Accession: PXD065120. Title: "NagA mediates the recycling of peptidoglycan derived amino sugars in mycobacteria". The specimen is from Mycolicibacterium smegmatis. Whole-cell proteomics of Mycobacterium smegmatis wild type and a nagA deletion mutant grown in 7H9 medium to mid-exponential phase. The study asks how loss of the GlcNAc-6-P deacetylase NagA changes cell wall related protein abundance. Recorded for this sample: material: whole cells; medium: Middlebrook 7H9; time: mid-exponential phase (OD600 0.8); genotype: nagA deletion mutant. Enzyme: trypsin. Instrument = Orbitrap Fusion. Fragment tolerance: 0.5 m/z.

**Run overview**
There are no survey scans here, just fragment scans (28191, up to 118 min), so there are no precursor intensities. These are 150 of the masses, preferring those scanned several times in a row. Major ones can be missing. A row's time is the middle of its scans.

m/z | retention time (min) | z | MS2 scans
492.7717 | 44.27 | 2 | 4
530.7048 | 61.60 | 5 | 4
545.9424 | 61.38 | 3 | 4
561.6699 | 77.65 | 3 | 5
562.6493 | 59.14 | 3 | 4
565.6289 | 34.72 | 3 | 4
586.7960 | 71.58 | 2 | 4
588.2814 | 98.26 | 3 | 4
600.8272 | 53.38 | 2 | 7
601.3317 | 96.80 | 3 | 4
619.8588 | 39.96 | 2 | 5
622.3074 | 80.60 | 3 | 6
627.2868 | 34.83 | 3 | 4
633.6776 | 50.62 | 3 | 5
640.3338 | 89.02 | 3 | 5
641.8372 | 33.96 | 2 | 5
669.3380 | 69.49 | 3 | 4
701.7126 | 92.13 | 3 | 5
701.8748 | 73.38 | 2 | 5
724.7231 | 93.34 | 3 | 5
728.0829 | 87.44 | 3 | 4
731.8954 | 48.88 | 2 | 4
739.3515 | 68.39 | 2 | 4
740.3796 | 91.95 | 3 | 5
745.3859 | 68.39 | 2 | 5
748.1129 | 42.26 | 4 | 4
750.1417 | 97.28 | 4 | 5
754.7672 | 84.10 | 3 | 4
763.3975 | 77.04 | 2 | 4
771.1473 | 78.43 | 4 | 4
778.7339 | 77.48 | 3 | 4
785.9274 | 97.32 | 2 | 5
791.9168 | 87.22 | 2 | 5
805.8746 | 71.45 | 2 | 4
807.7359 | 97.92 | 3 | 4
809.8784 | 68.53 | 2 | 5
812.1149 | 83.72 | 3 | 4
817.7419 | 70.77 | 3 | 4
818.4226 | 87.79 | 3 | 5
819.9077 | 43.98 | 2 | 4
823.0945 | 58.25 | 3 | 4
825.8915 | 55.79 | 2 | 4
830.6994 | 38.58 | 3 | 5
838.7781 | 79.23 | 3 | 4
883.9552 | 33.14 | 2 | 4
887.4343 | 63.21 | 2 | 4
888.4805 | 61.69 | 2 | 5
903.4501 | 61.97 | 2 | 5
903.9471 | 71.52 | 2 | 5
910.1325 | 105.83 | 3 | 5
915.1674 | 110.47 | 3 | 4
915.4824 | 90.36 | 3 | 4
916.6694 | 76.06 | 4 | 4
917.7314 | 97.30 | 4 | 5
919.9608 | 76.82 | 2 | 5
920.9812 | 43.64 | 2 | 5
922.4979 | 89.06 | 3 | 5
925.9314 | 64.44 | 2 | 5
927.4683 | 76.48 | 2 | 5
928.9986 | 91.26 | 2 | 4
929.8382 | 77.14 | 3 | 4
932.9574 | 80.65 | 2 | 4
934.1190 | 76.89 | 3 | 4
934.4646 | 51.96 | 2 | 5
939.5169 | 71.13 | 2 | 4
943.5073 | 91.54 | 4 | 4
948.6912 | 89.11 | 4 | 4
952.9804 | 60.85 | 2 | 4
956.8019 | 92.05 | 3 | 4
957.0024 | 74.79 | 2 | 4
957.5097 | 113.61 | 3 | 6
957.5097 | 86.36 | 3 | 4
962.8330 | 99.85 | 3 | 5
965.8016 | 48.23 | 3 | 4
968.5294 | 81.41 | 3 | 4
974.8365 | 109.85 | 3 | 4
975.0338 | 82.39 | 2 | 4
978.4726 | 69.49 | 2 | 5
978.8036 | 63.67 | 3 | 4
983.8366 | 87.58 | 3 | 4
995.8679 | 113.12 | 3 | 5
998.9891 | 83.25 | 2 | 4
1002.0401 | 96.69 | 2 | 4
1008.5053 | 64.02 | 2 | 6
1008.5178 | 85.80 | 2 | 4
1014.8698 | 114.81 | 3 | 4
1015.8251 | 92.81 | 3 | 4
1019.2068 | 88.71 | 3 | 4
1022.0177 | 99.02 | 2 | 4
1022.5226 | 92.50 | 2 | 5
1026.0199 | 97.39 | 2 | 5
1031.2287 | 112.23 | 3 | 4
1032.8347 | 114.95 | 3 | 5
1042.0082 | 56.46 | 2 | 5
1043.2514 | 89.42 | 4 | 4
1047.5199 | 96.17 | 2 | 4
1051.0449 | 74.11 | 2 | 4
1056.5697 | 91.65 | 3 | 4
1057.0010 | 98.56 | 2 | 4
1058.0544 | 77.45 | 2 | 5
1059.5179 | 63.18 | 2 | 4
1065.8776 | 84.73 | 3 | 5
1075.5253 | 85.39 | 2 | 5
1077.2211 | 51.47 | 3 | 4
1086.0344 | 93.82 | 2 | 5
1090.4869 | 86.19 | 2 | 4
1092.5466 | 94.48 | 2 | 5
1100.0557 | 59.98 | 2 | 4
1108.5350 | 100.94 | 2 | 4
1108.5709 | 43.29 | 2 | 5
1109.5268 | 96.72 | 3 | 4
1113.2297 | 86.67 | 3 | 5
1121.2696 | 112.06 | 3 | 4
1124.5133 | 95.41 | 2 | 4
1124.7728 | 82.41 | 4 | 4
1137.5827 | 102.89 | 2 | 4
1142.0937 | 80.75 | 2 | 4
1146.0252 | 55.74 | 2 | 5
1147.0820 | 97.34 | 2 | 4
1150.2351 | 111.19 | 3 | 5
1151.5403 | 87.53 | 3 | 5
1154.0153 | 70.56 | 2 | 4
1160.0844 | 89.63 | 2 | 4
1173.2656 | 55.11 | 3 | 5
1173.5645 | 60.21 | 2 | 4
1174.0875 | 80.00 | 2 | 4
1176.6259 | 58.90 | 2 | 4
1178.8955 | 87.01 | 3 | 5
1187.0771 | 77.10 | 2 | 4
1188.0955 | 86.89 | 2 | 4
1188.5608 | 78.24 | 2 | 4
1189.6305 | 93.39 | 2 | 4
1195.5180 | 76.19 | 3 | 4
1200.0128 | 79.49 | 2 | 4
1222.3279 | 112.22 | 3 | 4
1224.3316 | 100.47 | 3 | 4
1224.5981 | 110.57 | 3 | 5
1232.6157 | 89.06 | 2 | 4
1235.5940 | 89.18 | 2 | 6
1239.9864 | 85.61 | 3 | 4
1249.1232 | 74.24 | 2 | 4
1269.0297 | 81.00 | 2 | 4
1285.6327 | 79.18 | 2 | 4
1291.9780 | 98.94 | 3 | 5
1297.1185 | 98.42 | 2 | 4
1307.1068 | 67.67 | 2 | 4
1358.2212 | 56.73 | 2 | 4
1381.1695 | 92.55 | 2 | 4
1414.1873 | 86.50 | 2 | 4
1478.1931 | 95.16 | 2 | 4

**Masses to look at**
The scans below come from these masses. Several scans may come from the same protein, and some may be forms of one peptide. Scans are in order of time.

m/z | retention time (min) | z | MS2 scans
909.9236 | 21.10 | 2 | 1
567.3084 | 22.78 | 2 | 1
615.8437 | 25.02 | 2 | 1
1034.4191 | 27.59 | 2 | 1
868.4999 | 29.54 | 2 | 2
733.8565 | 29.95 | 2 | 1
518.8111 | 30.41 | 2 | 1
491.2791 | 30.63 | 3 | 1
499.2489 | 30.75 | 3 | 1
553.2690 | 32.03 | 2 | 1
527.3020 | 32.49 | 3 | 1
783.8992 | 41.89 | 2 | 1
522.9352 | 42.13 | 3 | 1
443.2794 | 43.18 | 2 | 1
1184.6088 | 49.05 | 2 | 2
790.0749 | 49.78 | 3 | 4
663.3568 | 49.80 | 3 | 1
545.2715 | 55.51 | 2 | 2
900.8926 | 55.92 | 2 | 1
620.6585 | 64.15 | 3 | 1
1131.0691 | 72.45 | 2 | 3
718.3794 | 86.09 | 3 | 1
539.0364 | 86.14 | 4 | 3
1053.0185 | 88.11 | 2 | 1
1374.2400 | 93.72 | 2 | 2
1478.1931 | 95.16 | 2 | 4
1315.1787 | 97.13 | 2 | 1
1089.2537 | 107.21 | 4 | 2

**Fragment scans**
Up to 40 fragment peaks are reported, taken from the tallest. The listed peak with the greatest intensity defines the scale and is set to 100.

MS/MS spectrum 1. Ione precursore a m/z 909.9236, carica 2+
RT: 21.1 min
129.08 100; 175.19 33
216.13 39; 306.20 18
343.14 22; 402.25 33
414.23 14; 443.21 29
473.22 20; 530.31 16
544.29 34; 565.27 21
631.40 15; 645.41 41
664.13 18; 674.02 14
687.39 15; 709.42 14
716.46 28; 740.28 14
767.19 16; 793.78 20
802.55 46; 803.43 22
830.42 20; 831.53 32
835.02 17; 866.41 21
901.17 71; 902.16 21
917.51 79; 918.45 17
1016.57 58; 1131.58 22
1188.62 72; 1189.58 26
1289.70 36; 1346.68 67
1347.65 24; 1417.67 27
Top hit: SKGEAGTGDVSNATTHMR
Assignment confidence: very high, 99%
Marked peaks:
129.08 100 ?; 175.19 33 y1
216.13 39 b2; 306.20 18 y2
343.14 22 ?; 402.25 33 b4
414.23 14 ?; 443.21 29 y3
473.22 20 b5; 530.31 16 b6
544.29 34 y4; 565.27 21 ?
631.40 15 b7; 645.41 41 y5
664.13 18 ?; 674.02 14 y13^2
687.39 15 ?; 709.42 14 y14^2
716.46 28 y6; 740.28 14 ?
767.19 16 ?; 793.78 20 ?
802.55 46 y16^2; 803.43 22 b9
830.42 20 y7; 831.53 32 ?
835.02 17 ?; 866.41 21 y17^2
901.17 71 p-H2O^2; 902.16 21 ?
917.51 79 y8; 918.45 17 y8+i
1016.57 58 y9; 1131.58 22 y10
1188.62 72 y11; 1189.58 26 y11+i
1289.70 36 y12; 1346.68 67 y13
1347.65 24 y13+i; 1417.67 27 y14

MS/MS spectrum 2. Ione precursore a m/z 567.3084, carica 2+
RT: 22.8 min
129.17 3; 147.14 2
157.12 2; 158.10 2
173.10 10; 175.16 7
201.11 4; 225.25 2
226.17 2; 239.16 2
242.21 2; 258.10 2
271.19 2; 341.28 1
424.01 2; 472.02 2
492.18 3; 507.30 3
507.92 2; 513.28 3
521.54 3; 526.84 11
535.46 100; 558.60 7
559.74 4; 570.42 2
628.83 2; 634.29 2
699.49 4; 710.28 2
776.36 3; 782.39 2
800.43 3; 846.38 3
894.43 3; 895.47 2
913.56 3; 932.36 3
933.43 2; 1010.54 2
Top hit: RITEGAAM[Oxidation]IR
Assignment confidence: high, 90%
Marked peaks:
129.17 3 a1; 147.14 2 ?
157.12 2 y1-H2O; 158.10 2 ?
173.10 10 ?; 175.16 7 y1
201.11 4 ?; 225.25 2 ?
226.17 2 ?; 239.16 2 ?
242.21 2 ?; 258.10 2 ?
271.19 2 y2-NH3; 341.28 1 ?
424.01 2 ?; 472.02 2 ?
492.18 3 ?; 507.30 3 ?
507.92 2 ?; 513.28 3 ?
521.54 3 ?; 526.84 11 ?
535.46 100 ?; 558.60 7 p-H2O^2
559.74 4 ?; 570.42 2 ?
628.83 2 ?; 634.29 2 ?
699.49 4 b7; 710.28 2 ?
776.36 3 ?; 782.39 2 ?
800.43 3 ?; 846.38 3 ?
894.43 3 ?; 895.47 2 ?
913.56 3 ?; 932.36 3 ?
933.43 2 ?; 1010.54 2 ?

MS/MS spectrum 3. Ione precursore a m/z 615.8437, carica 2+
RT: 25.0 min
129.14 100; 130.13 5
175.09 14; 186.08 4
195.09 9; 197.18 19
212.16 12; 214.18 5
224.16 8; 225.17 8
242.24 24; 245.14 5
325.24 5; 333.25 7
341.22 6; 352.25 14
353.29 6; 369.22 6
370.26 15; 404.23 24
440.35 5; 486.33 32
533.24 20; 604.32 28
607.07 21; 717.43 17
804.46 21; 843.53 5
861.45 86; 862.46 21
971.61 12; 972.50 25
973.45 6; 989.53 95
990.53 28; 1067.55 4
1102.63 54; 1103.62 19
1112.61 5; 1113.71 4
Top hit: KLQGSLAEAASR
Assignment confidence: very high, 99%
Marked peaks:
129.14 100 ?; 130.13 5 ?
175.09 14 y1; 186.08 4 ?
195.09 9 ?; 197.18 19 ?
212.16 12 ?; 214.18 5 a2
224.16 8 b2-H2O; 225.17 8 b2-NH3
242.24 24 b2; 245.14 5 y2-NH3
325.24 5 ?; 333.25 7 y3
341.22 6 ?; 352.25 14 b3-H2O
353.29 6 ?; 369.22 6 ?
370.26 15 b3; 404.23 24 y4
440.35 5 ?; 486.33 32 a5 or y10-H2O^2
533.24 20 y5; 604.32 28 y6
607.07 21 p-H2O^2; 717.43 17 y7
804.46 21 y8; 843.53 5 y9-H2O
861.45 86 y9; 862.46 21 y9+i
971.61 12 ?; 972.50 25 y10-NH3
973.45 6 y10-NH3+i; 989.53 95 y10
990.53 28 y10+i; 1067.55 4 ?
1102.63 54 y11; 1103.62 19 y11+i
1112.61 5 ?; 1113.71 4 ?

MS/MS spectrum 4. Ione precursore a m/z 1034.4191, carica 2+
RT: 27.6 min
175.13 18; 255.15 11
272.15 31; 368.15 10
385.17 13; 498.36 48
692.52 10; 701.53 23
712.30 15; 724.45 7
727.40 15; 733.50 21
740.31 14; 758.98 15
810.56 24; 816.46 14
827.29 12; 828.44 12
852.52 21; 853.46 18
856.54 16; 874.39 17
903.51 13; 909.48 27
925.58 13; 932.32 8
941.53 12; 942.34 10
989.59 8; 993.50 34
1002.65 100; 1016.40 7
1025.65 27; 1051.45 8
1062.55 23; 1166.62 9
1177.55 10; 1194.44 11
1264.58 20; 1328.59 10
Top hit: ADADDDHSDHDM[Oxidation]GGDIIPR
Assignment confidence: very high, 99%
Marked peaks:
175.13 18 y1; 255.15 11 y2-NH3
272.15 31 y2; 368.15 10 y3-NH3
385.17 13 y3; 498.36 48 y4
692.52 10 ?; 701.53 23 ?
712.30 15 a7; 724.45 7 y13-H2O^2
727.40 15 y7; 733.50 21 y13^2
740.31 14 b7; 758.98 15 ?
810.56 24 ?; 816.46 14 ?
827.29 12 b8; 828.44 12 ?
852.52 21 ?; 853.46 18 ?
856.54 16 ?; 874.39 17 y8
903.51 13 ?; 909.48 27 ?
925.58 13 ?; 932.32 8 y17-H2O^2
941.53 12 y17^2; 942.34 10 b9
989.59 8 y9; 993.50 34 ?
1002.65 100 ?; 1016.40 7 ?
1025.65 27 p-H2O^2; 1051.45 8 ?
1062.55 23 ?; 1166.62 9 ?
1177.55 10 ?; 1194.44 11 b11
1264.58 20 ?; 1328.59 10 y12

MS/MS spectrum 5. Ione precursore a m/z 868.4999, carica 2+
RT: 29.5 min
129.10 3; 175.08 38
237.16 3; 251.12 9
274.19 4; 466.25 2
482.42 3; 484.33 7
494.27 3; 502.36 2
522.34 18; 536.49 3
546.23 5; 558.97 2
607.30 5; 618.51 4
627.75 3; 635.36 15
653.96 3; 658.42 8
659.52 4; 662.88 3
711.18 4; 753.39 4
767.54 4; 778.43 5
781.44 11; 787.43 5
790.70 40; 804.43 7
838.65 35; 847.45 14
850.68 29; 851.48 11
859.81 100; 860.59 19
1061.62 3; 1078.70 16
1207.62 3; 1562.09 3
Top hit: RLIVHSSVADEVVRR
Assignment confidence: very high, 99%
Marked peaks:
129.10 3 a1; 175.08 38 y1
237.16 3 ?; 251.12 9 ?
274.19 4 ?; 466.25 2 ?
482.42 3 b4; 484.33 7 ?
494.27 3 ?; 502.36 2 ?
522.34 18 ?; 536.49 3 ?
546.23 5 ?; 558.97 2 ?
607.30 5 ?; 618.51 4 ?
627.75 3 y11^2; 635.36 15 ?
653.96 3 b12^2; 658.42 8 y5
659.52 4 y5+i; 662.88 3 ?
711.18 4 ?; 753.39 4 ?
767.54 4 ?; 778.43 5 ?
781.44 11 b14^2 or y14-H2O^2; 787.43 5 ?
790.70 40 y14^2; 804.43 7 ?
838.65 35 ?; 847.45 14 ?
850.68 29 ?; 851.48 11 ?
859.81 100 p-H2O^2; 860.59 19 ?
1061.62 3 b10-NH3; 1078.70 16 b10
1207.62 3 b11; 1562.09 3 ?

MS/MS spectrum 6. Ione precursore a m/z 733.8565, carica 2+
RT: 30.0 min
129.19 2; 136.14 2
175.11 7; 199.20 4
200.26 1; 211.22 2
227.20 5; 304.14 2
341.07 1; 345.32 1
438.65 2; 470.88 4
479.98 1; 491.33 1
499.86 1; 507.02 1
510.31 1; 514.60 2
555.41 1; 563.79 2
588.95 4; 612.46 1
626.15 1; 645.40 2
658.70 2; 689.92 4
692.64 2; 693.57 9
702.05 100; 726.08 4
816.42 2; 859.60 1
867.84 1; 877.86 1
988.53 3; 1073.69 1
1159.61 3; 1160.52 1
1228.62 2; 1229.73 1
Top hit: LLNGEGERFM[Oxidation]ER
Assignment confidence: high, 85%
Marked peaks:
129.19 2 ?; 136.14 2 ?
175.11 7 y1; 199.20 4 a2
200.26 1 ?; 211.22 2 ?
227.20 5 b2; 304.14 2 ?
341.07 1 ?; 345.32 1 ?
438.65 2 ?; 470.88 4 y7^2
479.98 1 ?; 491.33 1 ?
499.86 1 ?; 507.02 1 ?
510.31 1 ?; 514.60 2 ?
555.41 1 ?; 563.79 2 y9^2
588.95 4 ?; 612.46 1 ?
626.15 1 ?; 645.40 2 ?
658.70 2 ?; 689.92 4 ?
692.64 2 ?; 693.57 9 ?
702.05 100 ?; 726.08 4 ?
816.42 2 ?; 859.60 1 ?
867.84 1 ?; 877.86 1 ?
988.53 3 a9; 1073.69 1 ?
1159.61 3 ?; 1160.52 1 ?
1228.62 2 ?; 1229.73 1 ?

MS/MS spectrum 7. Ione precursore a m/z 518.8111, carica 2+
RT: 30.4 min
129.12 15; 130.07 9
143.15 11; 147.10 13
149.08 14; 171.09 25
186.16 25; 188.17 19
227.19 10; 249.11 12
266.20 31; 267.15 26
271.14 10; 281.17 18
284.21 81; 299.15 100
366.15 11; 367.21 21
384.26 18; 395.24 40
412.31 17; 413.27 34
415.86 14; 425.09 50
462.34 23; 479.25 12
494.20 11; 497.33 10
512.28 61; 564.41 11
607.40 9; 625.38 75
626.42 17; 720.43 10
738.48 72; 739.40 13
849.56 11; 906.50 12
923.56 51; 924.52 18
Top hit: LGQLLVEHK
Assignment confidence: very high, 99%
Marked peaks:
129.12 15 y1-H2O; 130.07 9 ?
143.15 11 a2; 147.10 13 y1
149.08 14 ?; 171.09 25 b2
186.16 25 ?; 188.17 19 ?
227.19 10 ?; 249.11 12 ?
266.20 31 y2-H2O; 267.15 26 ?
271.14 10 a3; 281.17 18 b3-H2O
284.21 81 y2; 299.15 100 b3
366.15 11 ?; 367.21 21 ?
384.26 18 a4; 395.24 40 b4-NH3 or y3-H2O
412.31 17 b4; 413.27 34 y3
415.86 14 ?; 425.09 50 ?
462.34 23 y8^2; 479.25 12 ?
494.20 11 ?; 497.33 10 a5
512.28 61 y4; 564.41 11 ?
607.40 9 b6-NH3 or y5-H2O; 625.38 75 y5
626.42 17 y5+i; 720.43 10 y6-H2O
738.48 72 y6; 739.40 13 y6+i
849.56 11 ?; 906.50 12 y8-NH3
923.56 51 y8; 924.52 18 y8+i

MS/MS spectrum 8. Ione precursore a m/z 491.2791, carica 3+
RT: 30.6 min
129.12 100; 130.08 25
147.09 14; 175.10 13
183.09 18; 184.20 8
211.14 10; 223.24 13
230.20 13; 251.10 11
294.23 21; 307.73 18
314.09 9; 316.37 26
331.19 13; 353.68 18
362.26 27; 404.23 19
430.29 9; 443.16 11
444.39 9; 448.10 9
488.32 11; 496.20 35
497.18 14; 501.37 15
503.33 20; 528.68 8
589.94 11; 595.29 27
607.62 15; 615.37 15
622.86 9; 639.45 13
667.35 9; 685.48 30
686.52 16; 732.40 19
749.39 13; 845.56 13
Top hit: AKLTTAEAANGIGVR
Assignment confidence: high, 90%
Marked peaks:
129.12 100 ?; 130.08 25 ?
147.09 14 ?; 175.10 13 y1
183.09 18 b2-NH3; 184.20 8 ?
211.14 10 ?; 223.24 13 ?
230.20 13 ?; 251.10 11 ?
294.23 21 ?; 307.73 18 ?
314.09 9 ?; 316.37 26 ?
331.19 13 y3; 353.68 18 ?
362.26 27 ?; 404.23 19 ?
430.29 9 ?; 443.16 11 ?
444.39 9 ?; 448.10 9 ?
488.32 11 ?; 496.20 35 ?
497.18 14 ?; 501.37 15 y5
503.33 20 ?; 528.68 8 ?
589.94 11 ?; 595.29 27 ?
607.62 15 ?; 615.37 15 y6
622.86 9 ?; 639.45 13 ?
667.35 9 ?; 685.48 30 ?
686.52 16 ?; 732.40 19 ?
749.39 13 ?; 845.56 13 ?

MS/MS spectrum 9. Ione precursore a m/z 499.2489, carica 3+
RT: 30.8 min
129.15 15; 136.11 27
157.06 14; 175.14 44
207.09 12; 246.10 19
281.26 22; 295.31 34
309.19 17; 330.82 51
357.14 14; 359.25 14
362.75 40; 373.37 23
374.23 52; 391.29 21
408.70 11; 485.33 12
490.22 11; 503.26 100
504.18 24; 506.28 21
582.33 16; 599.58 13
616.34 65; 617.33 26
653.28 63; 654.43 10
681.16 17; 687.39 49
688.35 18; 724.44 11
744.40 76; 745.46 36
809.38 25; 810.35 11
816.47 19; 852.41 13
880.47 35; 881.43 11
Top hit: AYRDM[Oxidation]VGALEQAR
Assignment confidence: very high, 99%
Marked peaks:
129.15 15 ?; 136.11 27 imm Y
157.06 14 y1-H2O; 175.14 44 y1
207.09 12 a2; 246.10 19 y2
281.26 22 ?; 295.31 34 ?
309.19 17 ?; 330.82 51 ?
357.14 14 ?; 359.25 14 ?
362.75 40 ?; 373.37 23 ?
374.23 52 y3; 391.29 21 b3
408.70 11 ?; 485.33 12 y4-H2O
490.22 11 ?; 503.26 100 y4
504.18 24 y4+i; 506.28 21 b4
582.33 16 ?; 599.58 13 ?
616.34 65 y5; 617.33 26 y5+i
653.28 63 b5; 654.43 10 b5+i
681.16 17 ?; 687.39 49 y6
688.35 18 y6+i; 724.44 11 ?
744.40 76 y7; 745.46 36 y7+i
809.38 25 b7; 810.35 11 b7+i
816.47 19 ?; 852.41 13 ?
880.47 35 b8; 881.43 11 b8+i

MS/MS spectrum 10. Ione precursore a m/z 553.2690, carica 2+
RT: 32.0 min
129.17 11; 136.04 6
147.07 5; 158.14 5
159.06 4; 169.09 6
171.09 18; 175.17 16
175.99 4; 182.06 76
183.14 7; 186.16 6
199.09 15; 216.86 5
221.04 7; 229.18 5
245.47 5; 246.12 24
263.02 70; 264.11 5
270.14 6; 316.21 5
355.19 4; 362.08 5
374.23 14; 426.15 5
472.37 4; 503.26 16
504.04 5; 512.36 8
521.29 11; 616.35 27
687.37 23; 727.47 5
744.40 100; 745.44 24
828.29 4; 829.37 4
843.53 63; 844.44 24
Against scan 9, the neutral mass is about 390.20 Da lighter. Recurring here: that scan's y1, y2, y3, y4, y5, y6 and y7. Moved by the same mass: that scan's b5 to 263.02 (b2 here).
Top hit: DM[Oxidation]VGALEQAR
Assignment confidence: very high, 99%
Marked peaks:
129.17 11 ?; 136.04 6 ?
147.07 5 ?; 158.14 5 y1-NH3
159.06 4 ?; 169.09 6 ?
171.09 18 ?; 175.17 16 y1
175.99 4 ?; 182.06 76 ?
183.14 7 ?; 186.16 6 ?
199.09 15 ?; 216.86 5 ?
221.04 7 ?; 229.18 5 y2-NH3
245.47 5 ?; 246.12 24 y2
263.02 70 b2; 264.11 5 ?
270.14 6 ?; 316.21 5 ?
355.19 4 ?; 362.08 5 b3
374.23 14 y3; 426.15 5 ?
472.37 4 ?; 503.26 16 y4
504.04 5 ?; 512.36 8 ?
521.29 11 ?; 616.35 27 y5
687.37 23 y6; 727.47 5 y7-NH3
744.40 100 y7; 745.44 24 y7+i
828.29 4 ?; 829.37 4 ?
843.53 63 y8; 844.44 24 y8+i

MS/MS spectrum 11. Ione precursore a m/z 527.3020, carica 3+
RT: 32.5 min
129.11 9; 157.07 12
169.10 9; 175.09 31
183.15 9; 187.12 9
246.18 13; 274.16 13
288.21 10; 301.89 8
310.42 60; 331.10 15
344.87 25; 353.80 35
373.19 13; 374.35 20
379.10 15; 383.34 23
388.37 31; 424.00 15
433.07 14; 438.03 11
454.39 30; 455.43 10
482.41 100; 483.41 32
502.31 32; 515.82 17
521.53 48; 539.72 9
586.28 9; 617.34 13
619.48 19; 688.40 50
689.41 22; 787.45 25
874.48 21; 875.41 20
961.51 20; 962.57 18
Top hit: RLIVHSSVADEVVR
Assignment confidence: very high, 99%
Marked peaks:
129.11 9 a1; 157.07 12 y1-H2O
169.10 9 ?; 175.09 31 y1
183.15 9 ?; 187.12 9 y3^2
246.18 13 ?; 274.16 13 y2
288.21 10 ?; 301.89 8 ?
310.42 60 b5^2; 331.10 15 ?
344.87 25 y6^2 or b6-H2O^2; 353.80 35 b6^2
373.19 13 y3; 374.35 20 ?
379.10 15 ?; 383.34 23 b3
388.37 31 b7-H2O^2; 424.00 15 ?
433.07 14 ?; 438.03 11 ?
454.39 30 a4; 455.43 10 ?
482.41 100 b9^2 or b4; 483.41 32 ?
502.31 32 y4; 515.82 17 ?
521.53 48 p-H2O^3; 539.72 9 b10^2
586.28 9 ?; 617.34 13 y5
619.48 19 b5; 688.40 50 y6
689.41 22 ?; 787.45 25 y7
874.48 21 y8; 875.41 20 ?
961.51 20 y9; 962.57 18 ?

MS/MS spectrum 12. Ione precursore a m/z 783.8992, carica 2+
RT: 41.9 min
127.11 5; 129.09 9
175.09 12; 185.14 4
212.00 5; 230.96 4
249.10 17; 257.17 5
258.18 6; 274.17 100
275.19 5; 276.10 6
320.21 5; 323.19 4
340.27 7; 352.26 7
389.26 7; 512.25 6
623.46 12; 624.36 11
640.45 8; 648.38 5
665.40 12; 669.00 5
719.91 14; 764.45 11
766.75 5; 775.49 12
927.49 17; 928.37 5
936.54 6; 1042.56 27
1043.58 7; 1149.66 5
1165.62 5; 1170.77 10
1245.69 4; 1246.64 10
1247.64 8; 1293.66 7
Top hit: GAGPNKDYVYIDVR
Assignment confidence: very high, 99%
Marked peaks:
127.11 5 ?; 129.09 9 b2
175.09 12 y1; 185.14 4 ?
212.00 5 ?; 230.96 4 ?
249.10 17 ?; 257.17 5 y2-NH3
258.18 6 ?; 274.17 100 y2
275.19 5 ?; 276.10 6 ?
320.21 5 ?; 323.19 4 ?
340.27 7 ?; 352.26 7 ?
389.26 7 y3; 512.25 6 ?
623.46 12 b7-NH3; 624.36 11 ?
640.45 8 b7; 648.38 5 y5-NH3
665.40 12 y5; 669.00 5 ?
719.91 14 y12^2; 764.45 11 y6
766.75 5 ?; 775.49 12 ?
927.49 17 y7; 928.37 5 y7+i
936.54 6 ?; 1042.56 27 y8
1043.58 7 y8+i; 1149.66 5 ?
1165.62 5 ?; 1170.77 10 y9
1245.69 4 ?; 1246.64 10 ?
1247.64 8 ?; 1293.66 7 b12

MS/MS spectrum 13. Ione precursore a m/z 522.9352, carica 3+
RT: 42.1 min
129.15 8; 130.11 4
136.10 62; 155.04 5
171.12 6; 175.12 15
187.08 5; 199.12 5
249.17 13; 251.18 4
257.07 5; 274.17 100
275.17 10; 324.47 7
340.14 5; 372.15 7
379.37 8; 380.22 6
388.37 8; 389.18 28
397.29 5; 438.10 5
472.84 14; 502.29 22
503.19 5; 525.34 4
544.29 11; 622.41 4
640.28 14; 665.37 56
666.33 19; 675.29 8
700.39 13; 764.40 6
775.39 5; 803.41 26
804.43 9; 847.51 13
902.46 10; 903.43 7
Same neutral mass as scan 12, in a different charge state and at about the same time. Shared peaks include scan 12's b2, b7, y1, y2, y3, y5 and y6.
Top hit: GAGPNKDYVYIDVR
Assignment confidence: very high, 99%
Marked peaks:
129.15 8 b2; 130.11 4 ?
136.10 62 imm Y; 155.04 5 ?
171.12 6 ?; 175.12 15 y1
187.08 5 ?; 199.12 5 ?
249.17 13 ?; 251.18 4 ?
257.07 5 y2-NH3; 274.17 100 y2
275.17 10 ?; 324.47 7 ?
340.14 5 ?; 372.15 7 y3-NH3
379.37 8 ?; 380.22 6 ?
388.37 8 ?; 389.18 28 y3
397.29 5 b5; 438.10 5 ?
472.84 14 ?; 502.29 22 y4
503.19 5 y4+i; 525.34 4 b6
544.29 11 ?; 622.41 4 ?
640.28 14 b7; 665.37 56 y5
666.33 19 y5+i; 675.29 8 ?
700.39 13 ?; 764.40 6 y6
775.39 5 ?; 803.41 26 b8
804.43 9 b8+i; 847.51 13 ?
902.46 10 b9; 903.43 7 b9+i

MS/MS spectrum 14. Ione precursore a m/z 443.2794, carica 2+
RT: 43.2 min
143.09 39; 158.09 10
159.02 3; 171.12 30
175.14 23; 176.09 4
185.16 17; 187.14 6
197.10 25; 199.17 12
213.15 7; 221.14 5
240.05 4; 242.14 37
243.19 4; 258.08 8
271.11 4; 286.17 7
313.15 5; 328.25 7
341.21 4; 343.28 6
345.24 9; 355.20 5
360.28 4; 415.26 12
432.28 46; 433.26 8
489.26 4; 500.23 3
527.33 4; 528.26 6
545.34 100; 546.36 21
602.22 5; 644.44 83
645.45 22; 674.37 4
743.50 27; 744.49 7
Top hit: AAVVLSGLR
Assignment confidence: very high, 99%
Marked peaks:
143.09 39 b2; 158.09 10 y1-NH3
159.02 3 ?; 171.12 30 ?
175.14 23 y1; 176.09 4 ?
185.16 17 ?; 187.14 6 ?
197.10 25 ?; 199.17 12 ?
213.15 7 ?; 221.14 5 ?
240.05 4 ?; 242.14 37 b3
243.19 4 ?; 258.08 8 ?
271.11 4 y2-NH3; 286.17 7 ?
313.15 5 ?; 328.25 7 y3-NH3
341.21 4 b4; 343.28 6 ?
345.24 9 y3; 355.20 5 ?
360.28 4 ?; 415.26 12 y4-NH3
432.28 46 y4; 433.26 8 y4+i
489.26 4 ?; 500.23 3 ?
527.33 4 y5-H2O; 528.26 6 y5-NH3
545.34 100 y5; 546.36 21 y5+i
602.22 5 ?; 644.44 83 y6
645.45 22 y6+i; 674.37 4 ?
743.50 27 y7; 744.49 7 y7+i

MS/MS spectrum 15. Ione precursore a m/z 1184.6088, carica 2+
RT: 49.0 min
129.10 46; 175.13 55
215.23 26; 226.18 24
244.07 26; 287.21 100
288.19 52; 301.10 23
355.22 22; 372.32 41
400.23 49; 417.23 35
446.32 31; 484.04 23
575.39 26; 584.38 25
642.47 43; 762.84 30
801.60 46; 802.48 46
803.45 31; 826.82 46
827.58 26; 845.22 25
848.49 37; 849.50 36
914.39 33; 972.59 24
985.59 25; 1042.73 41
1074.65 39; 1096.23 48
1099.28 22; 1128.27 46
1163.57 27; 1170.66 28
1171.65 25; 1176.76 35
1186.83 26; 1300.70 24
Top hit: TANITTDKPQGAGAAGLPTADELR
Assignment confidence: high, 90%
Marked peaks:
129.10 46 ?; 175.13 55 y1
215.23 26 ?; 226.18 24 ?
244.07 26 ?; 287.21 100 b3
288.19 52 ?; 301.10 23 ?
355.22 22 ?; 372.32 41 ?
400.23 49 b4; 417.23 35 y3
446.32 31 ?; 484.04 23 ?
575.39 26 ?; 584.38 25 b6-H2O
642.47 43 ?; 762.84 30 y16^2
801.60 46 y7; 802.48 46 ?
803.45 31 ?; 826.82 46 y17^2
827.58 26 ?; 845.22 25 ?
848.49 37 ?; 849.50 36 ?
914.39 33 y8; 972.59 24 ?
985.59 25 ?; 1042.73 41 y10
1074.65 39 ?; 1096.23 48 ?
1099.28 22 ?; 1128.27 46 ?
1163.57 27 ?; 1170.66 28 y12
1171.65 25 y12+i; 1176.76 35 ?
1186.83 26 ?; 1300.70 24 ?

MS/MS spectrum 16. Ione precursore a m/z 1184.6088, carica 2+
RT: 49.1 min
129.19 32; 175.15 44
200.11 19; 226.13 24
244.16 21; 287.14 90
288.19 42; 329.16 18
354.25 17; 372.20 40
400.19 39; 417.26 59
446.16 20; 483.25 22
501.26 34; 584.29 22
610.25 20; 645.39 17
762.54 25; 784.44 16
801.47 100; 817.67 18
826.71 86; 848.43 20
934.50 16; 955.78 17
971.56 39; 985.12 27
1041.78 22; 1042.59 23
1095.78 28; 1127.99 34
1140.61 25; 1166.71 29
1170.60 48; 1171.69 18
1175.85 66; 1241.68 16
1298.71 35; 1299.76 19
The same precursor as scan 15 and at about the same time. Recurring here: that scan's b4, y1, y3, y7, y10, y12, y16^2 and y17^2.
Top hit: TANITTDKPQGAGAAGLPTADELR
Assignment confidence: very high, 99%
Marked peaks:
129.19 32 ?; 175.15 44 y1
200.11 19 ?; 226.13 24 ?
244.16 21 ?; 287.14 90 b3
288.19 42 ?; 329.16 18 ?
354.25 17 ?; 372.20 40 ?
400.19 39 b4; 417.26 59 y3
446.16 20 ?; 483.25 22 b5-H2O
501.26 34 b5; 584.29 22 b6-H2O
610.25 20 ?; 645.39 17 ?
762.54 25 y16^2; 784.44 16 y7-NH3 or b17^2
801.47 100 y7; 817.67 18 y17-H2O^2
826.71 86 y17^2; 848.43 20 ?
934.50 16 y19^2; 955.78 17 ?
971.56 39 y9; 985.12 27 y20^2
1041.78 22 y21^2; 1042.59 23 y10
1095.78 28 ?; 1127.99 34 ?
1140.61 25 ?; 1166.71 29 ?
1170.60 48 y12; 1171.69 18 y12+i
1175.85 66 p-H2O^2; 1241.68 16 y13
1298.71 35 y14; 1299.76 19 y14+i

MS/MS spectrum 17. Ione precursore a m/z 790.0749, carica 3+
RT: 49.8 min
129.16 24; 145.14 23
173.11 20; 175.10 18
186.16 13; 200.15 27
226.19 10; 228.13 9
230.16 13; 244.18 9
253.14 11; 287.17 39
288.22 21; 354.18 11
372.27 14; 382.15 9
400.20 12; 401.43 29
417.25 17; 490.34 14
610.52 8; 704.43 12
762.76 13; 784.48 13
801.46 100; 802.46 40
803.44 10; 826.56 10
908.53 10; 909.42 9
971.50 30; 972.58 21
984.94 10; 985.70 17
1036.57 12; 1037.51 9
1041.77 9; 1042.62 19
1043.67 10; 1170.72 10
The same neutral mass as scan 15, in a different charge state. Shared peaks include that scan's b4, y1, y3, y7, y10, y12, y16^2 and y17^2.
Top hit: TANITTDKPQGAGAAGLPTADELR
Assignment confidence: very high, 99%
Marked peaks:
129.16 24 ?; 145.14 23 a2
173.11 20 b2; 175.10 18 y1
186.16 13 ?; 200.15 27 ?
226.19 10 ?; 228.13 9 ?
230.16 13 ?; 244.18 9 ?
253.14 11 ?; 287.17 39 b3
288.22 21 y2; 354.18 11 ?
372.27 14 a4; 382.15 9 b4-H2O
400.20 12 b4; 401.43 29 y7^2
417.25 17 y3; 490.34 14 ?
610.52 8 ?; 704.43 12 y6
762.76 13 y16^2; 784.48 13 ?
801.46 100 y7; 802.46 40 y7+i
803.44 10 ?; 826.56 10 y17^2
908.53 10 ?; 909.42 9 ?
971.50 30 y9; 972.58 21 y9+i
984.94 10 y20^2; 985.70 17 ?
1036.57 12 ?; 1037.51 9 ?
1041.77 9 y21^2; 1042.62 19 y10
1043.67 10 y10+i; 1170.72 10 y12

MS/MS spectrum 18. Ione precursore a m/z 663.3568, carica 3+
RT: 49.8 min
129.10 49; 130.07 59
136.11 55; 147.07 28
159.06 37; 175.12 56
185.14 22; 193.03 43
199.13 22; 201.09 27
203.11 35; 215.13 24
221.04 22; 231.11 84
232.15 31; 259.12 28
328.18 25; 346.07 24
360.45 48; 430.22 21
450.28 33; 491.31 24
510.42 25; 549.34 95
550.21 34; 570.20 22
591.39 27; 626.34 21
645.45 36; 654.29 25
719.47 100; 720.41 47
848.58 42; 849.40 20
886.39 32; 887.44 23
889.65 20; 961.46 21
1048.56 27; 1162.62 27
Top hit: TTSNAHTLTGDGLGIVFRK
Assignment confidence: high, 90%
Marked peaks:
129.10 49 y1-H2O; 130.07 59 y1-NH3
136.11 55 ?; 147.07 28 y1
159.06 37 ?; 175.12 56 a2
185.14 22 b2-H2O; 193.03 43 ?
199.13 22 ?; 201.09 27 ?
203.11 35 b2; 215.13 24 ?
221.04 22 ?; 231.11 84 ?
232.15 31 ?; 259.12 28 ?
328.18 25 ?; 346.07 24 ?
360.45 48 y6^2; 430.22 21 ?
450.28 33 y3; 491.31 24 ?
510.42 25 ?; 549.34 95 y4
550.21 34 ?; 570.20 22 b12-NH3^2 or b12-H2O^2
591.39 27 ?; 626.34 21 b13-H2O^2
645.45 36 y5-NH3; 654.29 25 ?
719.47 100 y6; 720.41 47 ?
848.58 42 ?; 849.40 20 ?
886.39 32 ?; 887.44 23 ?
889.65 20 y8; 961.46 21 ?
1048.56 27 ?; 1162.62 27 y11

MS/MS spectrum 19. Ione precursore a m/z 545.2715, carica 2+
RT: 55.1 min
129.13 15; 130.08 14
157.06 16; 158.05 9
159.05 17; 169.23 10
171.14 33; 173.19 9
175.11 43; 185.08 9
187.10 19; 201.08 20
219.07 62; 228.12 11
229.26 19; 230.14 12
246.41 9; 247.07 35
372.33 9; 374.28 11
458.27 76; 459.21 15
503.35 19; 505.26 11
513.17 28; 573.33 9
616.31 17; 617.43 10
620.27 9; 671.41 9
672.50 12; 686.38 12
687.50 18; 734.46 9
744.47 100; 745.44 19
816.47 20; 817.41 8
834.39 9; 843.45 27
Against scan 10, the neutral mass is about 16.00 Da lighter. The peaks in common include that scan's y1, y3, y4, y5, y6, y7 and y8. Moved by the same mass: scan 10's b2 to 247.07.
Top hit: DMVGALEQAR
Assignment confidence: very high, 99%
Marked peaks:
129.13 15 ?; 130.08 14 ?
157.06 16 y1-H2O; 158.05 9 ?
159.05 17 ?; 169.23 10 ?
171.14 33 ?; 173.19 9 ?
175.11 43 y1; 185.08 9 ?
187.10 19 ?; 201.08 20 ?
219.07 62 a2; 228.12 11 y2-H2O
229.26 19 ?; 230.14 12 ?
246.41 9 ?; 247.07 35 b2
372.33 9 ?; 374.28 11 y3
458.27 76 ?; 459.21 15 ?
503.35 19 y4; 505.26 11 ?
513.17 28 ?; 573.33 9 ?
616.31 17 y5; 617.43 10 ?
620.27 9 ?; 671.41 9 ?
672.50 12 ?; 686.38 12 ?
687.50 18 y6; 734.46 9 ?
744.47 100 y7; 745.44 19 y7+i
816.47 20 ?; 817.41 8 ?
834.39 9 ?; 843.45 27 y8

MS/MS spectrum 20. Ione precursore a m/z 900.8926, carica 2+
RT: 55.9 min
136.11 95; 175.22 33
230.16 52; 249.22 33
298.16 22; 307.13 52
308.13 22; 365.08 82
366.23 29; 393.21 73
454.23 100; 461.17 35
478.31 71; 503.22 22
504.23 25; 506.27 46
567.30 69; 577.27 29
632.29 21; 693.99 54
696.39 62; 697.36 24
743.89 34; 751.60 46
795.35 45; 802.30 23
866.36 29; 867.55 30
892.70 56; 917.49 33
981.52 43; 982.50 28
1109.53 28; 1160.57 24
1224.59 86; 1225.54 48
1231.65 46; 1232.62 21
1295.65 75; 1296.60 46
Top hit: GGDYLADQDAVEIM[Oxidation]C[Carbamidomethyl]K
Assignment confidence: very high, 99%
Marked peaks:
136.11 95 imm Y; 175.22 33 ?
230.16 52 b3; 249.22 33 ?
298.16 22 ?; 307.13 52 y2
308.13 22 ?; 365.08 82 ?
366.23 29 ?; 393.21 73 b4
454.23 100 y3; 461.17 35 ?
478.31 71 a5; 503.22 22 ?
504.23 25 ?; 506.27 46 b5
567.30 69 y4; 577.27 29 b6
632.29 21 ?; 693.99 54 ?
696.39 62 y5; 697.36 24 y5+i
743.89 34 ?; 751.60 46 ?
795.35 45 y6; 802.30 23 b8-H2O
866.36 29 y7; 867.55 30 ?
892.70 56 ?; 917.49 33 ?
981.52 43 y8; 982.50 28 y8+i
1109.53 28 y9; 1160.57 24 ?
1224.59 86 y10; 1225.54 48 y10+i
1231.65 46 ?; 1232.62 21 ?
1295.65 75 y11; 1296.60 46 y11+i

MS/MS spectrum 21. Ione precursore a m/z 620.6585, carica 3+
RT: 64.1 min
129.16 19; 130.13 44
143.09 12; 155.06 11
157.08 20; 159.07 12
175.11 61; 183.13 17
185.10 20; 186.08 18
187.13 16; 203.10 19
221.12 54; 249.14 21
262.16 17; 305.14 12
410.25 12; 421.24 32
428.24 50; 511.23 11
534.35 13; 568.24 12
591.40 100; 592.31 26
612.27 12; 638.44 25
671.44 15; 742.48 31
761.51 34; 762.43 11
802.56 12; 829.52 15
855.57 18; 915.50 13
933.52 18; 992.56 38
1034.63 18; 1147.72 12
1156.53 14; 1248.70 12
Compared with scan 18, the neutral mass is about 128.09 Da lighter. The peaks in common include scan 18's b2. Moved by the same mass: that scan's y4 to 421.24 (y3 here), y6 to 591.40 (y5 here), y8 to 761.51 (y7 here), y11 to 1034.63 (y10 here).
Top hit: TTSNAHTLTGDGLGIVFR
Assignment confidence: very high, 99%
Marked peaks:
129.16 19 ?; 130.13 44 ?
143.09 12 ?; 155.06 11 ?
157.08 20 y1-H2O; 159.07 12 ?
175.11 61 y1; 183.13 17 ?
185.10 20 b2-H2O; 186.08 18 ?
187.13 16 ?; 203.10 19 b2
221.12 54 ?; 249.14 21 ?
262.16 17 a3; 305.14 12 y2-NH3
410.25 12 ?; 421.24 32 y3
428.24 50 ?; 511.23 11 ?
534.35 13 y4; 568.24 12 ?
591.40 100 y5; 592.31 26 y5+i
612.27 12 b6; 638.44 25 ?
671.44 15 ?; 742.48 31 ?
761.51 34 y7; 762.43 11 y7+i
802.56 12 ?; 829.52 15 y16^2
855.57 18 ?; 915.50 13 y9-H2O
933.52 18 y9; 992.56 38 ?
1034.63 18 y10; 1147.72 12 y11
1156.53 14 b12; 1248.70 12 y12

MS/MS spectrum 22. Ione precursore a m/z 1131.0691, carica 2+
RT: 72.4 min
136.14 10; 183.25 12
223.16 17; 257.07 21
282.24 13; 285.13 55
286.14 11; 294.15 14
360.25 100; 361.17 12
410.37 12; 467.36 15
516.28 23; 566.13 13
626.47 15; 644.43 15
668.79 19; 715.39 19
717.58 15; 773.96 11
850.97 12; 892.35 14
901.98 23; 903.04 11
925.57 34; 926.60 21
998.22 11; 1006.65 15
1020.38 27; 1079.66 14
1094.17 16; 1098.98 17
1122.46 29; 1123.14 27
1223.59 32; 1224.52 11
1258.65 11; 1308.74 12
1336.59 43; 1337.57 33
Top hit: RATNTVNYSSELPLAQGVHFG
Assignment confidence: very high, 99%
Marked peaks:
136.14 10 imm Y; 183.25 12 ?
223.16 17 y2; 257.07 21 ?
282.24 13 ?; 285.13 55 ?
286.14 11 ?; 294.15 14 ?
360.25 100 y3; 361.17 12 y3+i
410.37 12 ?; 467.36 15 ?
516.28 23 y5; 566.13 13 ?
626.47 15 b6-NH3 or y6-H2O; 644.43 15 y6
668.79 19 ?; 715.39 19 y7
717.58 15 b13^2; 773.96 11 b14^2
850.97 12 ?; 892.35 14 ?
901.98 23 b17^2; 903.04 11 ?
925.57 34 y9; 926.60 21 y9+i
998.22 11 ?; 1006.65 15 ?
1020.38 27 ?; 1079.66 14 ?
1094.17 16 ?; 1098.98 17 ?
1122.46 29 ?; 1123.14 27 ?
1223.59 32 b11; 1224.52 11 b11+i
1258.65 11 ?; 1308.74 12 a12
1336.59 43 b12; 1337.57 33 b12+i

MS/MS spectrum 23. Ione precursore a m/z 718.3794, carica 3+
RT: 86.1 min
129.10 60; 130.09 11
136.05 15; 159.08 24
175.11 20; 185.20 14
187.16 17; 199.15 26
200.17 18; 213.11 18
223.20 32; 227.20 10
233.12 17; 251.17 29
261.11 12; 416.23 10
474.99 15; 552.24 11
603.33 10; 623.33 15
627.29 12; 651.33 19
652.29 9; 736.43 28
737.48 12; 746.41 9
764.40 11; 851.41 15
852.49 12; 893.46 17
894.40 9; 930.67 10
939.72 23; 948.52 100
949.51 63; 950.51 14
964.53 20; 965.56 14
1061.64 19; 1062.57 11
Top hit: HLGEDVLEAKLPDITEFAR
Assignment confidence: very high, 99%
Marked peaks:
129.10 60 ?; 130.09 11 ?
136.05 15 ?; 159.08 24 ?
175.11 20 y1; 185.20 14 ?
187.16 17 ?; 199.15 26 ?
200.17 18 ?; 213.11 18 ?
223.20 32 a2; 227.20 10 ?
233.12 17 b2-H2O; 251.17 29 b2
261.11 12 ?; 416.23 10 ?
474.99 15 y8^2; 552.24 11 b5
603.33 10 b11^2; 623.33 15 y5
627.29 12 ?; 651.33 19 b6
652.29 9 b6+i; 736.43 28 y6
737.48 12 y6+i; 746.41 9 b7-H2O
764.40 11 b7; 851.41 15 y7
852.49 12 ?; 893.46 17 b8
894.40 9 b8+i; 930.67 10 ?
939.72 23 ?; 948.52 100 y8
949.51 63 y8+i; 950.51 14 ?
964.53 20 b9; 965.56 14 b9+i
1061.64 19 y9; 1062.57 11 y9+i

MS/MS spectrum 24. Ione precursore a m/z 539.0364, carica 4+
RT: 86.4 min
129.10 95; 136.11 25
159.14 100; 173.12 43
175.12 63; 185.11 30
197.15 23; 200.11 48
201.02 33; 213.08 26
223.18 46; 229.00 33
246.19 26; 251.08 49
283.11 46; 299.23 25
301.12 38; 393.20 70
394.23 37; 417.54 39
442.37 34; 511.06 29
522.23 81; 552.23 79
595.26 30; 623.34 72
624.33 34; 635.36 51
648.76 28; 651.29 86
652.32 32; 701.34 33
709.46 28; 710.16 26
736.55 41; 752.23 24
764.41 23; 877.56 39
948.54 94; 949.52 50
The same neutral mass as scan 23, in a different charge state and at about the same time. Recurring here: that scan's b2, b5, b6, b7, y1, y5, y6 and y8.
Top hit: HLGEDVLEAKLPDITEFAR
Assignment confidence: very high, 99%
Marked peaks:
129.10 95 ?; 136.11 25 ?
159.14 100 ?; 173.12 43 ?
175.12 63 y1; 185.11 30 ?
197.15 23 y3^2; 200.11 48 ?
201.02 33 ?; 213.08 26 ?
223.18 46 a2; 229.00 33 ?
246.19 26 y2; 251.08 49 b2
283.11 46 ?; 299.23 25 ?
301.12 38 ?; 393.20 70 y3
394.23 37 ?; 417.54 39 ?
442.37 34 ?; 511.06 29 b14^3
522.23 81 y4; 552.23 79 b5
595.26 30 y10^2; 623.34 72 y5
624.33 34 y5+i; 635.36 51 ?
648.76 28 ?; 651.29 86 b6
652.32 32 b6+i; 701.34 33 ?
709.46 28 b13^2; 710.16 26 ?
736.55 41 y6; 752.23 24 y13^2
764.41 23 b7; 877.56 39 ?
948.54 94 y8; 949.52 50 y8+i

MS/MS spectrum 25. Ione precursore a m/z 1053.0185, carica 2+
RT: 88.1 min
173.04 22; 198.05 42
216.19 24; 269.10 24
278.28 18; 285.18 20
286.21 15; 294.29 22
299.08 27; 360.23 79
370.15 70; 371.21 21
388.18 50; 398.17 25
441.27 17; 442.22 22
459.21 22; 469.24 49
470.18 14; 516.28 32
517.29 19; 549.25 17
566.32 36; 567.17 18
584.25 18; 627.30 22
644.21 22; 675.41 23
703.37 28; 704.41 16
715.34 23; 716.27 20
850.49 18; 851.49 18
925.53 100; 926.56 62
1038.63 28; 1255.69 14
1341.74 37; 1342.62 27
Against scan 22, this peptide measures about 156.10 Da lighter. The peaks in common include scan 22's y3, y5, y6, y7 and y9.
Top hit: ATNTVNYSSELPLAQGVHFG
Assignment confidence: very high, 99%
Marked peaks:
173.04 22 b2; 198.05 42 ?
216.19 24 ?; 269.10 24 b3-H2O
278.28 18 ?; 285.18 20 ?
286.21 15 ?; 294.29 22 ?
299.08 27 ?; 360.23 79 y3
370.15 70 b4-H2O; 371.21 21 ?
388.18 50 b4; 398.17 25 ?
441.27 17 y4-H2O; 442.22 22 y4-NH3
459.21 22 y4; 469.24 49 b5-H2O
470.18 14 ?; 516.28 32 y5
517.29 19 ?; 549.25 17 ?
566.32 36 ?; 567.17 18 ?
584.25 18 b6-NH3; 627.30 22 y6-NH3
644.21 22 y6; 675.41 23 ?
703.37 28 ?; 704.41 16 ?
715.34 23 y7; 716.27 20 ?
850.49 18 y16-H2O^2; 851.49 18 ?
925.53 100 y9; 926.56 62 y9+i
1038.63 28 y10; 1255.69 14 ?
1341.74 37 y13; 1342.62 27 y13+i

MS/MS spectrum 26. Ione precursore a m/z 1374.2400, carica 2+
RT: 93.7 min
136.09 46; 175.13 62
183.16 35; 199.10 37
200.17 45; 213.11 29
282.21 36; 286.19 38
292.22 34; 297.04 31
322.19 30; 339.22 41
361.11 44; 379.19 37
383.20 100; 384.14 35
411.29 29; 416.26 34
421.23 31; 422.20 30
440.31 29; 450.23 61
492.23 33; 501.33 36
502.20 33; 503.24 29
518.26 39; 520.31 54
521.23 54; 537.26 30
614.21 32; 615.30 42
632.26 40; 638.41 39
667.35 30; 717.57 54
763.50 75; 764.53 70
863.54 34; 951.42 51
Top hit: VVSAYQSLPIGDPSAEGTLVGPLIHAR
Assignment confidence: high, 90%
Marked peaks:
136.09 46 imm Y; 175.13 62 y1
183.16 35 ?; 199.10 37 b2
200.17 45 ?; 213.11 29 ?
282.21 36 ?; 286.19 38 b3
292.22 34 ?; 297.04 31 ?
322.19 30 ?; 339.22 41 b4-H2O
361.11 44 ?; 379.19 37 ?
383.20 100 y3; 384.14 35 y3+i
411.29 29 ?; 416.26 34 ?
421.23 31 ?; 422.20 30 ?
440.31 29 ?; 450.23 61 ?
492.23 33 ?; 501.33 36 ?
502.20 33 ?; 503.24 29 ?
518.26 39 ?; 520.31 54 b5
521.23 54 ?; 537.26 30 ?
614.21 32 ?; 615.30 42 ?
632.26 40 ?; 638.41 39 ?
667.35 30 y13^2; 717.57 54 ?
763.50 75 y7; 764.53 70 ?
863.54 34 ?; 951.42 51 ?

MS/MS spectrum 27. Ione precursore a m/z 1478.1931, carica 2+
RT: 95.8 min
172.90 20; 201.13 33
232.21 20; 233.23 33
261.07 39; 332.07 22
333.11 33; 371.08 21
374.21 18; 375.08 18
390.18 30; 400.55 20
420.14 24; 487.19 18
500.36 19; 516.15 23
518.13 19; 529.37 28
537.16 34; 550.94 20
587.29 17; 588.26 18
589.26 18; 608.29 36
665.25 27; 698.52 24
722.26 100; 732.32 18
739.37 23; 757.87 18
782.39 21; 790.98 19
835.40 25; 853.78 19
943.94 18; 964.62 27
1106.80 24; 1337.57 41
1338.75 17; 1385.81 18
Top hit: FLAADGSDC[Carbamidomethyl]GIANVNIGTSGAEIGGAFGGEK
Assignment confidence: high, 90%
Marked peaks:
172.90 20 ?; 201.13 33 ?
232.21 20 ?; 233.23 33 a2
261.07 39 b2; 332.07 22 b3
333.11 33 y3; 371.08 21 ?
374.21 18 ?; 375.08 18 ?
390.18 30 y4; 400.55 20 ?
420.14 24 ?; 487.19 18 ?
500.36 19 ?; 516.15 23 ?
518.13 19 b5; 529.37 28 ?
537.16 34 y5; 550.94 20 ?
587.29 17 ?; 588.26 18 ?
589.26 18 ?; 608.29 36 y6
665.25 27 y7; 698.52 24 ?
722.26 100 y8; 732.32 18 ?
739.37 23 ?; 757.87 18 ?
782.39 21 ?; 790.98 19 ?
835.40 25 y9; 853.78 19 ?
943.94 18 ?; 964.62 27 ?
1106.80 24 ?; 1337.57 41 y15
1338.75 17 y15+i; 1385.81 18 ?

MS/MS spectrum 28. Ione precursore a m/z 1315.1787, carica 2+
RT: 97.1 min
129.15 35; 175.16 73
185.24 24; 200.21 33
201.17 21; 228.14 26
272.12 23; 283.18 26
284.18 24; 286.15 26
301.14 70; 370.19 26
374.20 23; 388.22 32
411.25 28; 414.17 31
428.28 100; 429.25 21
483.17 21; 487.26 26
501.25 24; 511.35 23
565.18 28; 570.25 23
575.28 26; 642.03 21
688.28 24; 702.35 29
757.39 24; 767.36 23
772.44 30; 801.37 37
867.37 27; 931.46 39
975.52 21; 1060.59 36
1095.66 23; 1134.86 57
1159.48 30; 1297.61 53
Top hit: NSVLSSNVVVDDGAIVEGSVLM[Oxidation]PGVR
Assignment confidence: high, 90%
Marked peaks:
129.15 35 ?; 175.16 73 y1
185.24 24 ?; 200.21 33 ?
201.17 21 ?; 228.14 26 ?
272.12 23 ?; 283.18 26 b3-H2O
284.18 24 ?; 286.15 26 ?
301.14 70 b3; 370.19 26 ?
374.20 23 ?; 388.22 32 ?
411.25 28 y4-NH3; 414.17 31 b4
428.28 100 y4; 429.25 21 y4+i
483.17 21 b5-H2O; 487.26 26 ?
501.25 24 b5; 511.35 23 ?
565.18 28 ?; 570.25 23 b6-H2O
575.28 26 y5; 642.03 21 ?
688.28 24 y6; 702.35 29 b7
757.39 24 ?; 767.36 23 ?
772.44 30 ?; 801.37 37 b8
867.37 27 ?; 931.46 39 y9
975.52 21 ?; 1060.59 36 y10
1095.66 23 ?; 1134.86 57 ?
1159.48 30 y11; 1297.61 53 ?

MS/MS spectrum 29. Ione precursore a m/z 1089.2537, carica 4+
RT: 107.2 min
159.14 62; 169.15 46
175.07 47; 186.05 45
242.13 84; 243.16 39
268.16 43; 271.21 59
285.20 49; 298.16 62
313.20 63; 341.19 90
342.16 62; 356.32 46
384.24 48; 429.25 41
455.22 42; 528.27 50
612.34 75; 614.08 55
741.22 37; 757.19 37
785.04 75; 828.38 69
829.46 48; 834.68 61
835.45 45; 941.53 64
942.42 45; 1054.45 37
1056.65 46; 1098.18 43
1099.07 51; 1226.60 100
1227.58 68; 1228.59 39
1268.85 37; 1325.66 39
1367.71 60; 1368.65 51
Top hit: AGIAAAEYAQNHNFVDM[Oxidation]PENPAEMVVGWVGDILSEHGNER
Assignment confidence: low, 60%
Competing matches: AGIAAAEYAQNHNFVDMPENPAEM[Oxidation]VVGWVGDILSEHGNER - very low, 30%
The peaks do not settle the modification site.
Marked peaks (first sequence):
159.14 62 imm W; 169.15 46 ?
175.07 47 y1; 186.05 45 ?
242.13 84 b3; 243.16 39 ?
268.16 43 ?; 271.21 59 ?
285.20 49 ?; 298.16 62 ?
313.20 63 b4; 341.19 90 ?
342.16 62 ?; 356.32 46 ?
384.24 48 b5; 429.25 41 ?
455.22 42 b6; 528.27 50 ?
612.34 75 y5; 614.08 55 ?
741.22 37 y6; 757.19 37 ?
785.04 75 y14^2; 828.38 69 y7
829.46 48 ?; 834.68 61 y15^2
835.45 45 ?; 941.53 64 y8
942.42 45 y8+i; 1054.45 37 y9
1056.65 46 ?; 1098.18 43 y20^2
1099.07 51 y29^3; 1226.60 100 y11
1227.58 68 y11+i; 1228.59 39 ?
1268.85 37 ?; 1325.66 39 y12
1367.71 60 ?; 1368.65 51 ?

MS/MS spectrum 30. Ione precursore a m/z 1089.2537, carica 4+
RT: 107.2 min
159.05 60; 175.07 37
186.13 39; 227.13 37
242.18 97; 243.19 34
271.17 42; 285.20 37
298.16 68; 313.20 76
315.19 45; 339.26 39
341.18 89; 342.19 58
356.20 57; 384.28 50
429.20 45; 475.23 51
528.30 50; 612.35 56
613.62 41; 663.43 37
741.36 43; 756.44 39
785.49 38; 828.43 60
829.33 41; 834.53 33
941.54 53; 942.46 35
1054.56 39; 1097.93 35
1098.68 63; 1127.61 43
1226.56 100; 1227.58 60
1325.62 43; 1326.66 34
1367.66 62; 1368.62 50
Top hit: AGIAAAEYAQNHNFVDM[Oxidation]PENPAEMVVGWVGDILSEHGNER
Assignment confidence: low, 60%
Competing matches: AGIAAAEYAQNHNFVDMPENPAEM[Oxidation]VVGWVGDILSEHGNER - very low, 30%
The peaks do not settle the modification site.
Marked peaks (first sequence):
159.05 60 imm W; 175.07 37 y1
186.13 39 ?; 227.13 37 ?
242.18 97 b3; 243.19 34 ?
271.17 42 ?; 285.20 37 ?
298.16 68 ?; 313.20 76 b4
315.19 45 ?; 339.26 39 ?
341.18 89 ?; 342.19 58 ?
356.20 57 ?; 384.28 50 b5
429.20 45 ?; 475.23 51 y4
528.30 50 ?; 612.35 56 y5
613.62 41 ?; 663.43 37 y12^2
741.36 43 y6; 756.44 39 y13^2
785.49 38 ?; 828.43 60 y7
829.33 41 y7+i; 834.53 33 y15^2
941.54 53 y8; 942.46 35 y8+i
1054.56 39 y9; 1097.93 35 y20^2
1098.68 63 ?; 1127.61 43 ?
1226.56 100 y11; 1227.58 60 y11+i
1325.62 43 y12; 1326.66 34 y12+i
1367.66 62 ?; 1368.62 50 ?

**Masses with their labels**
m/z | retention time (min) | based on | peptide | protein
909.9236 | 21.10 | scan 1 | SKGEAGTGDVSNATTHMR | pdxS
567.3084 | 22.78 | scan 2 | RITEGAAM[Oxidation]IR | pdxS
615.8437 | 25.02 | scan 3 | KLQGSLAEAASR | MSMEG_6518
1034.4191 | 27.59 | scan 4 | ADADDDHSDHDM[Oxidation]GGDIIPR | glgC
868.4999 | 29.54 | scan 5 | RLIVHSSVADEVVRR | pcd
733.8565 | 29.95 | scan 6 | LLNGEGERFM[Oxidation]ER | sdhA
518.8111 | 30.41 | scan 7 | LGQLLVEHK | pcd
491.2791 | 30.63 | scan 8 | AKLTTAEAANGIGVR | MSMEG_6518
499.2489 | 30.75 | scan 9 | AYRDM[Oxidation]VGALEQAR | pcd
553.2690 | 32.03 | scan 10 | DM[Oxidation]VGALEQAR | pcd
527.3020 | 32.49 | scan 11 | RLIVHSSVADEVVR | pcd
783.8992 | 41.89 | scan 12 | GAGPNKDYVYIDVR | sdhA
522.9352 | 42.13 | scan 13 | GAGPNKDYVYIDVR | sdhA
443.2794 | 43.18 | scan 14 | AAVVLSGLR | MSMEG_6518
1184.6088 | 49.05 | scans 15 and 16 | TANITTDKPQGAGAAGLPTADELR | pcd
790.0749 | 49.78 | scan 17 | TANITTDKPQGAGAAGLPTADELR | pcd
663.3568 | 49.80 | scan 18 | TTSNAHTLTGDGLGIVFRK | sdhA
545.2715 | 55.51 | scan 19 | DMVGALEQAR | pcd
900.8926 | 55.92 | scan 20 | GGDYLADQDAVEIM[Oxidation]C[Carbamidomethyl]K | sdhA
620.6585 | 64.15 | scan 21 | TTSNAHTLTGDGLGIVFR | sdhA
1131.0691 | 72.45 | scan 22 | RATNTVNYSSELPLAQGVHFG | pcd
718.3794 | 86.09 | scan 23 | HLGEDVLEAKLPDITEFAR | sdhA
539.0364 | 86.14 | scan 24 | HLGEDVLEAKLPDITEFAR | sdhA
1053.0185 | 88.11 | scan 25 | ATNTVNYSSELPLAQGVHFG | pcd
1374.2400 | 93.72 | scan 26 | VVSAYQSLPIGDPSAEGTLVGPLIHAR | pcd
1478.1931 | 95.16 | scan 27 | FLAADGSDC[Carbamidomethyl]GIANVNIGTSGAEIGGAFGGEK | pcd
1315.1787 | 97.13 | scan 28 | NSVLSSNVVVDDGAIVEGSVLM[Oxidation]PGVR | glgC
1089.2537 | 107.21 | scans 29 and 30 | AGIAAAEYAQNHNFVDM[Oxidation]PENPAEMVVGWVGDILSEHGNER (site uncertain) | sdhA

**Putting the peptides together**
- Scans 1 and 2: 2 peptides of Pyridoxal 5'-phosphate synthase subunit PdxS (pdxS, A0QWG8). These scans cover residues 147-174 of its 303 residues.
- Scans 3, 8 and 14: 3 peptides of Uncharacterized protein MSMEG_6518/MSMEI_6344 (MSMEG_6518, A0R6E3). These scans cover residues 21-41 and 85-99 of its 129 residues.
- Scans 4 and 28: 2 peptides of Glucose-1-phosphate adenylyltransferase (glgC, A0R2E1). These scans cover residues 214-232 and 328-353 of its 404 residues.
- Scans 5, 7, 9, 10, 11, 15, 16, 17, 19, 22, 25, 26 and 27: 10 peptides of aldehyde dehydrogenase (NAD(+)) (pcd, I7G4T8). These scans cover residues 2-25, 103-111, 321-375, 458-488 and 507-527 of its 527 residues.
- Scans 6, 12, 13, 18, 20, 21, 23, 24, 29 and 30: 7 peptides of Succinate dehydrogenase flavoprotein subunit (sdhA, I7FYK4). These scans cover residues 73-88, 212-230, 265-276, 303-335 and 411-450 of its 584 residues.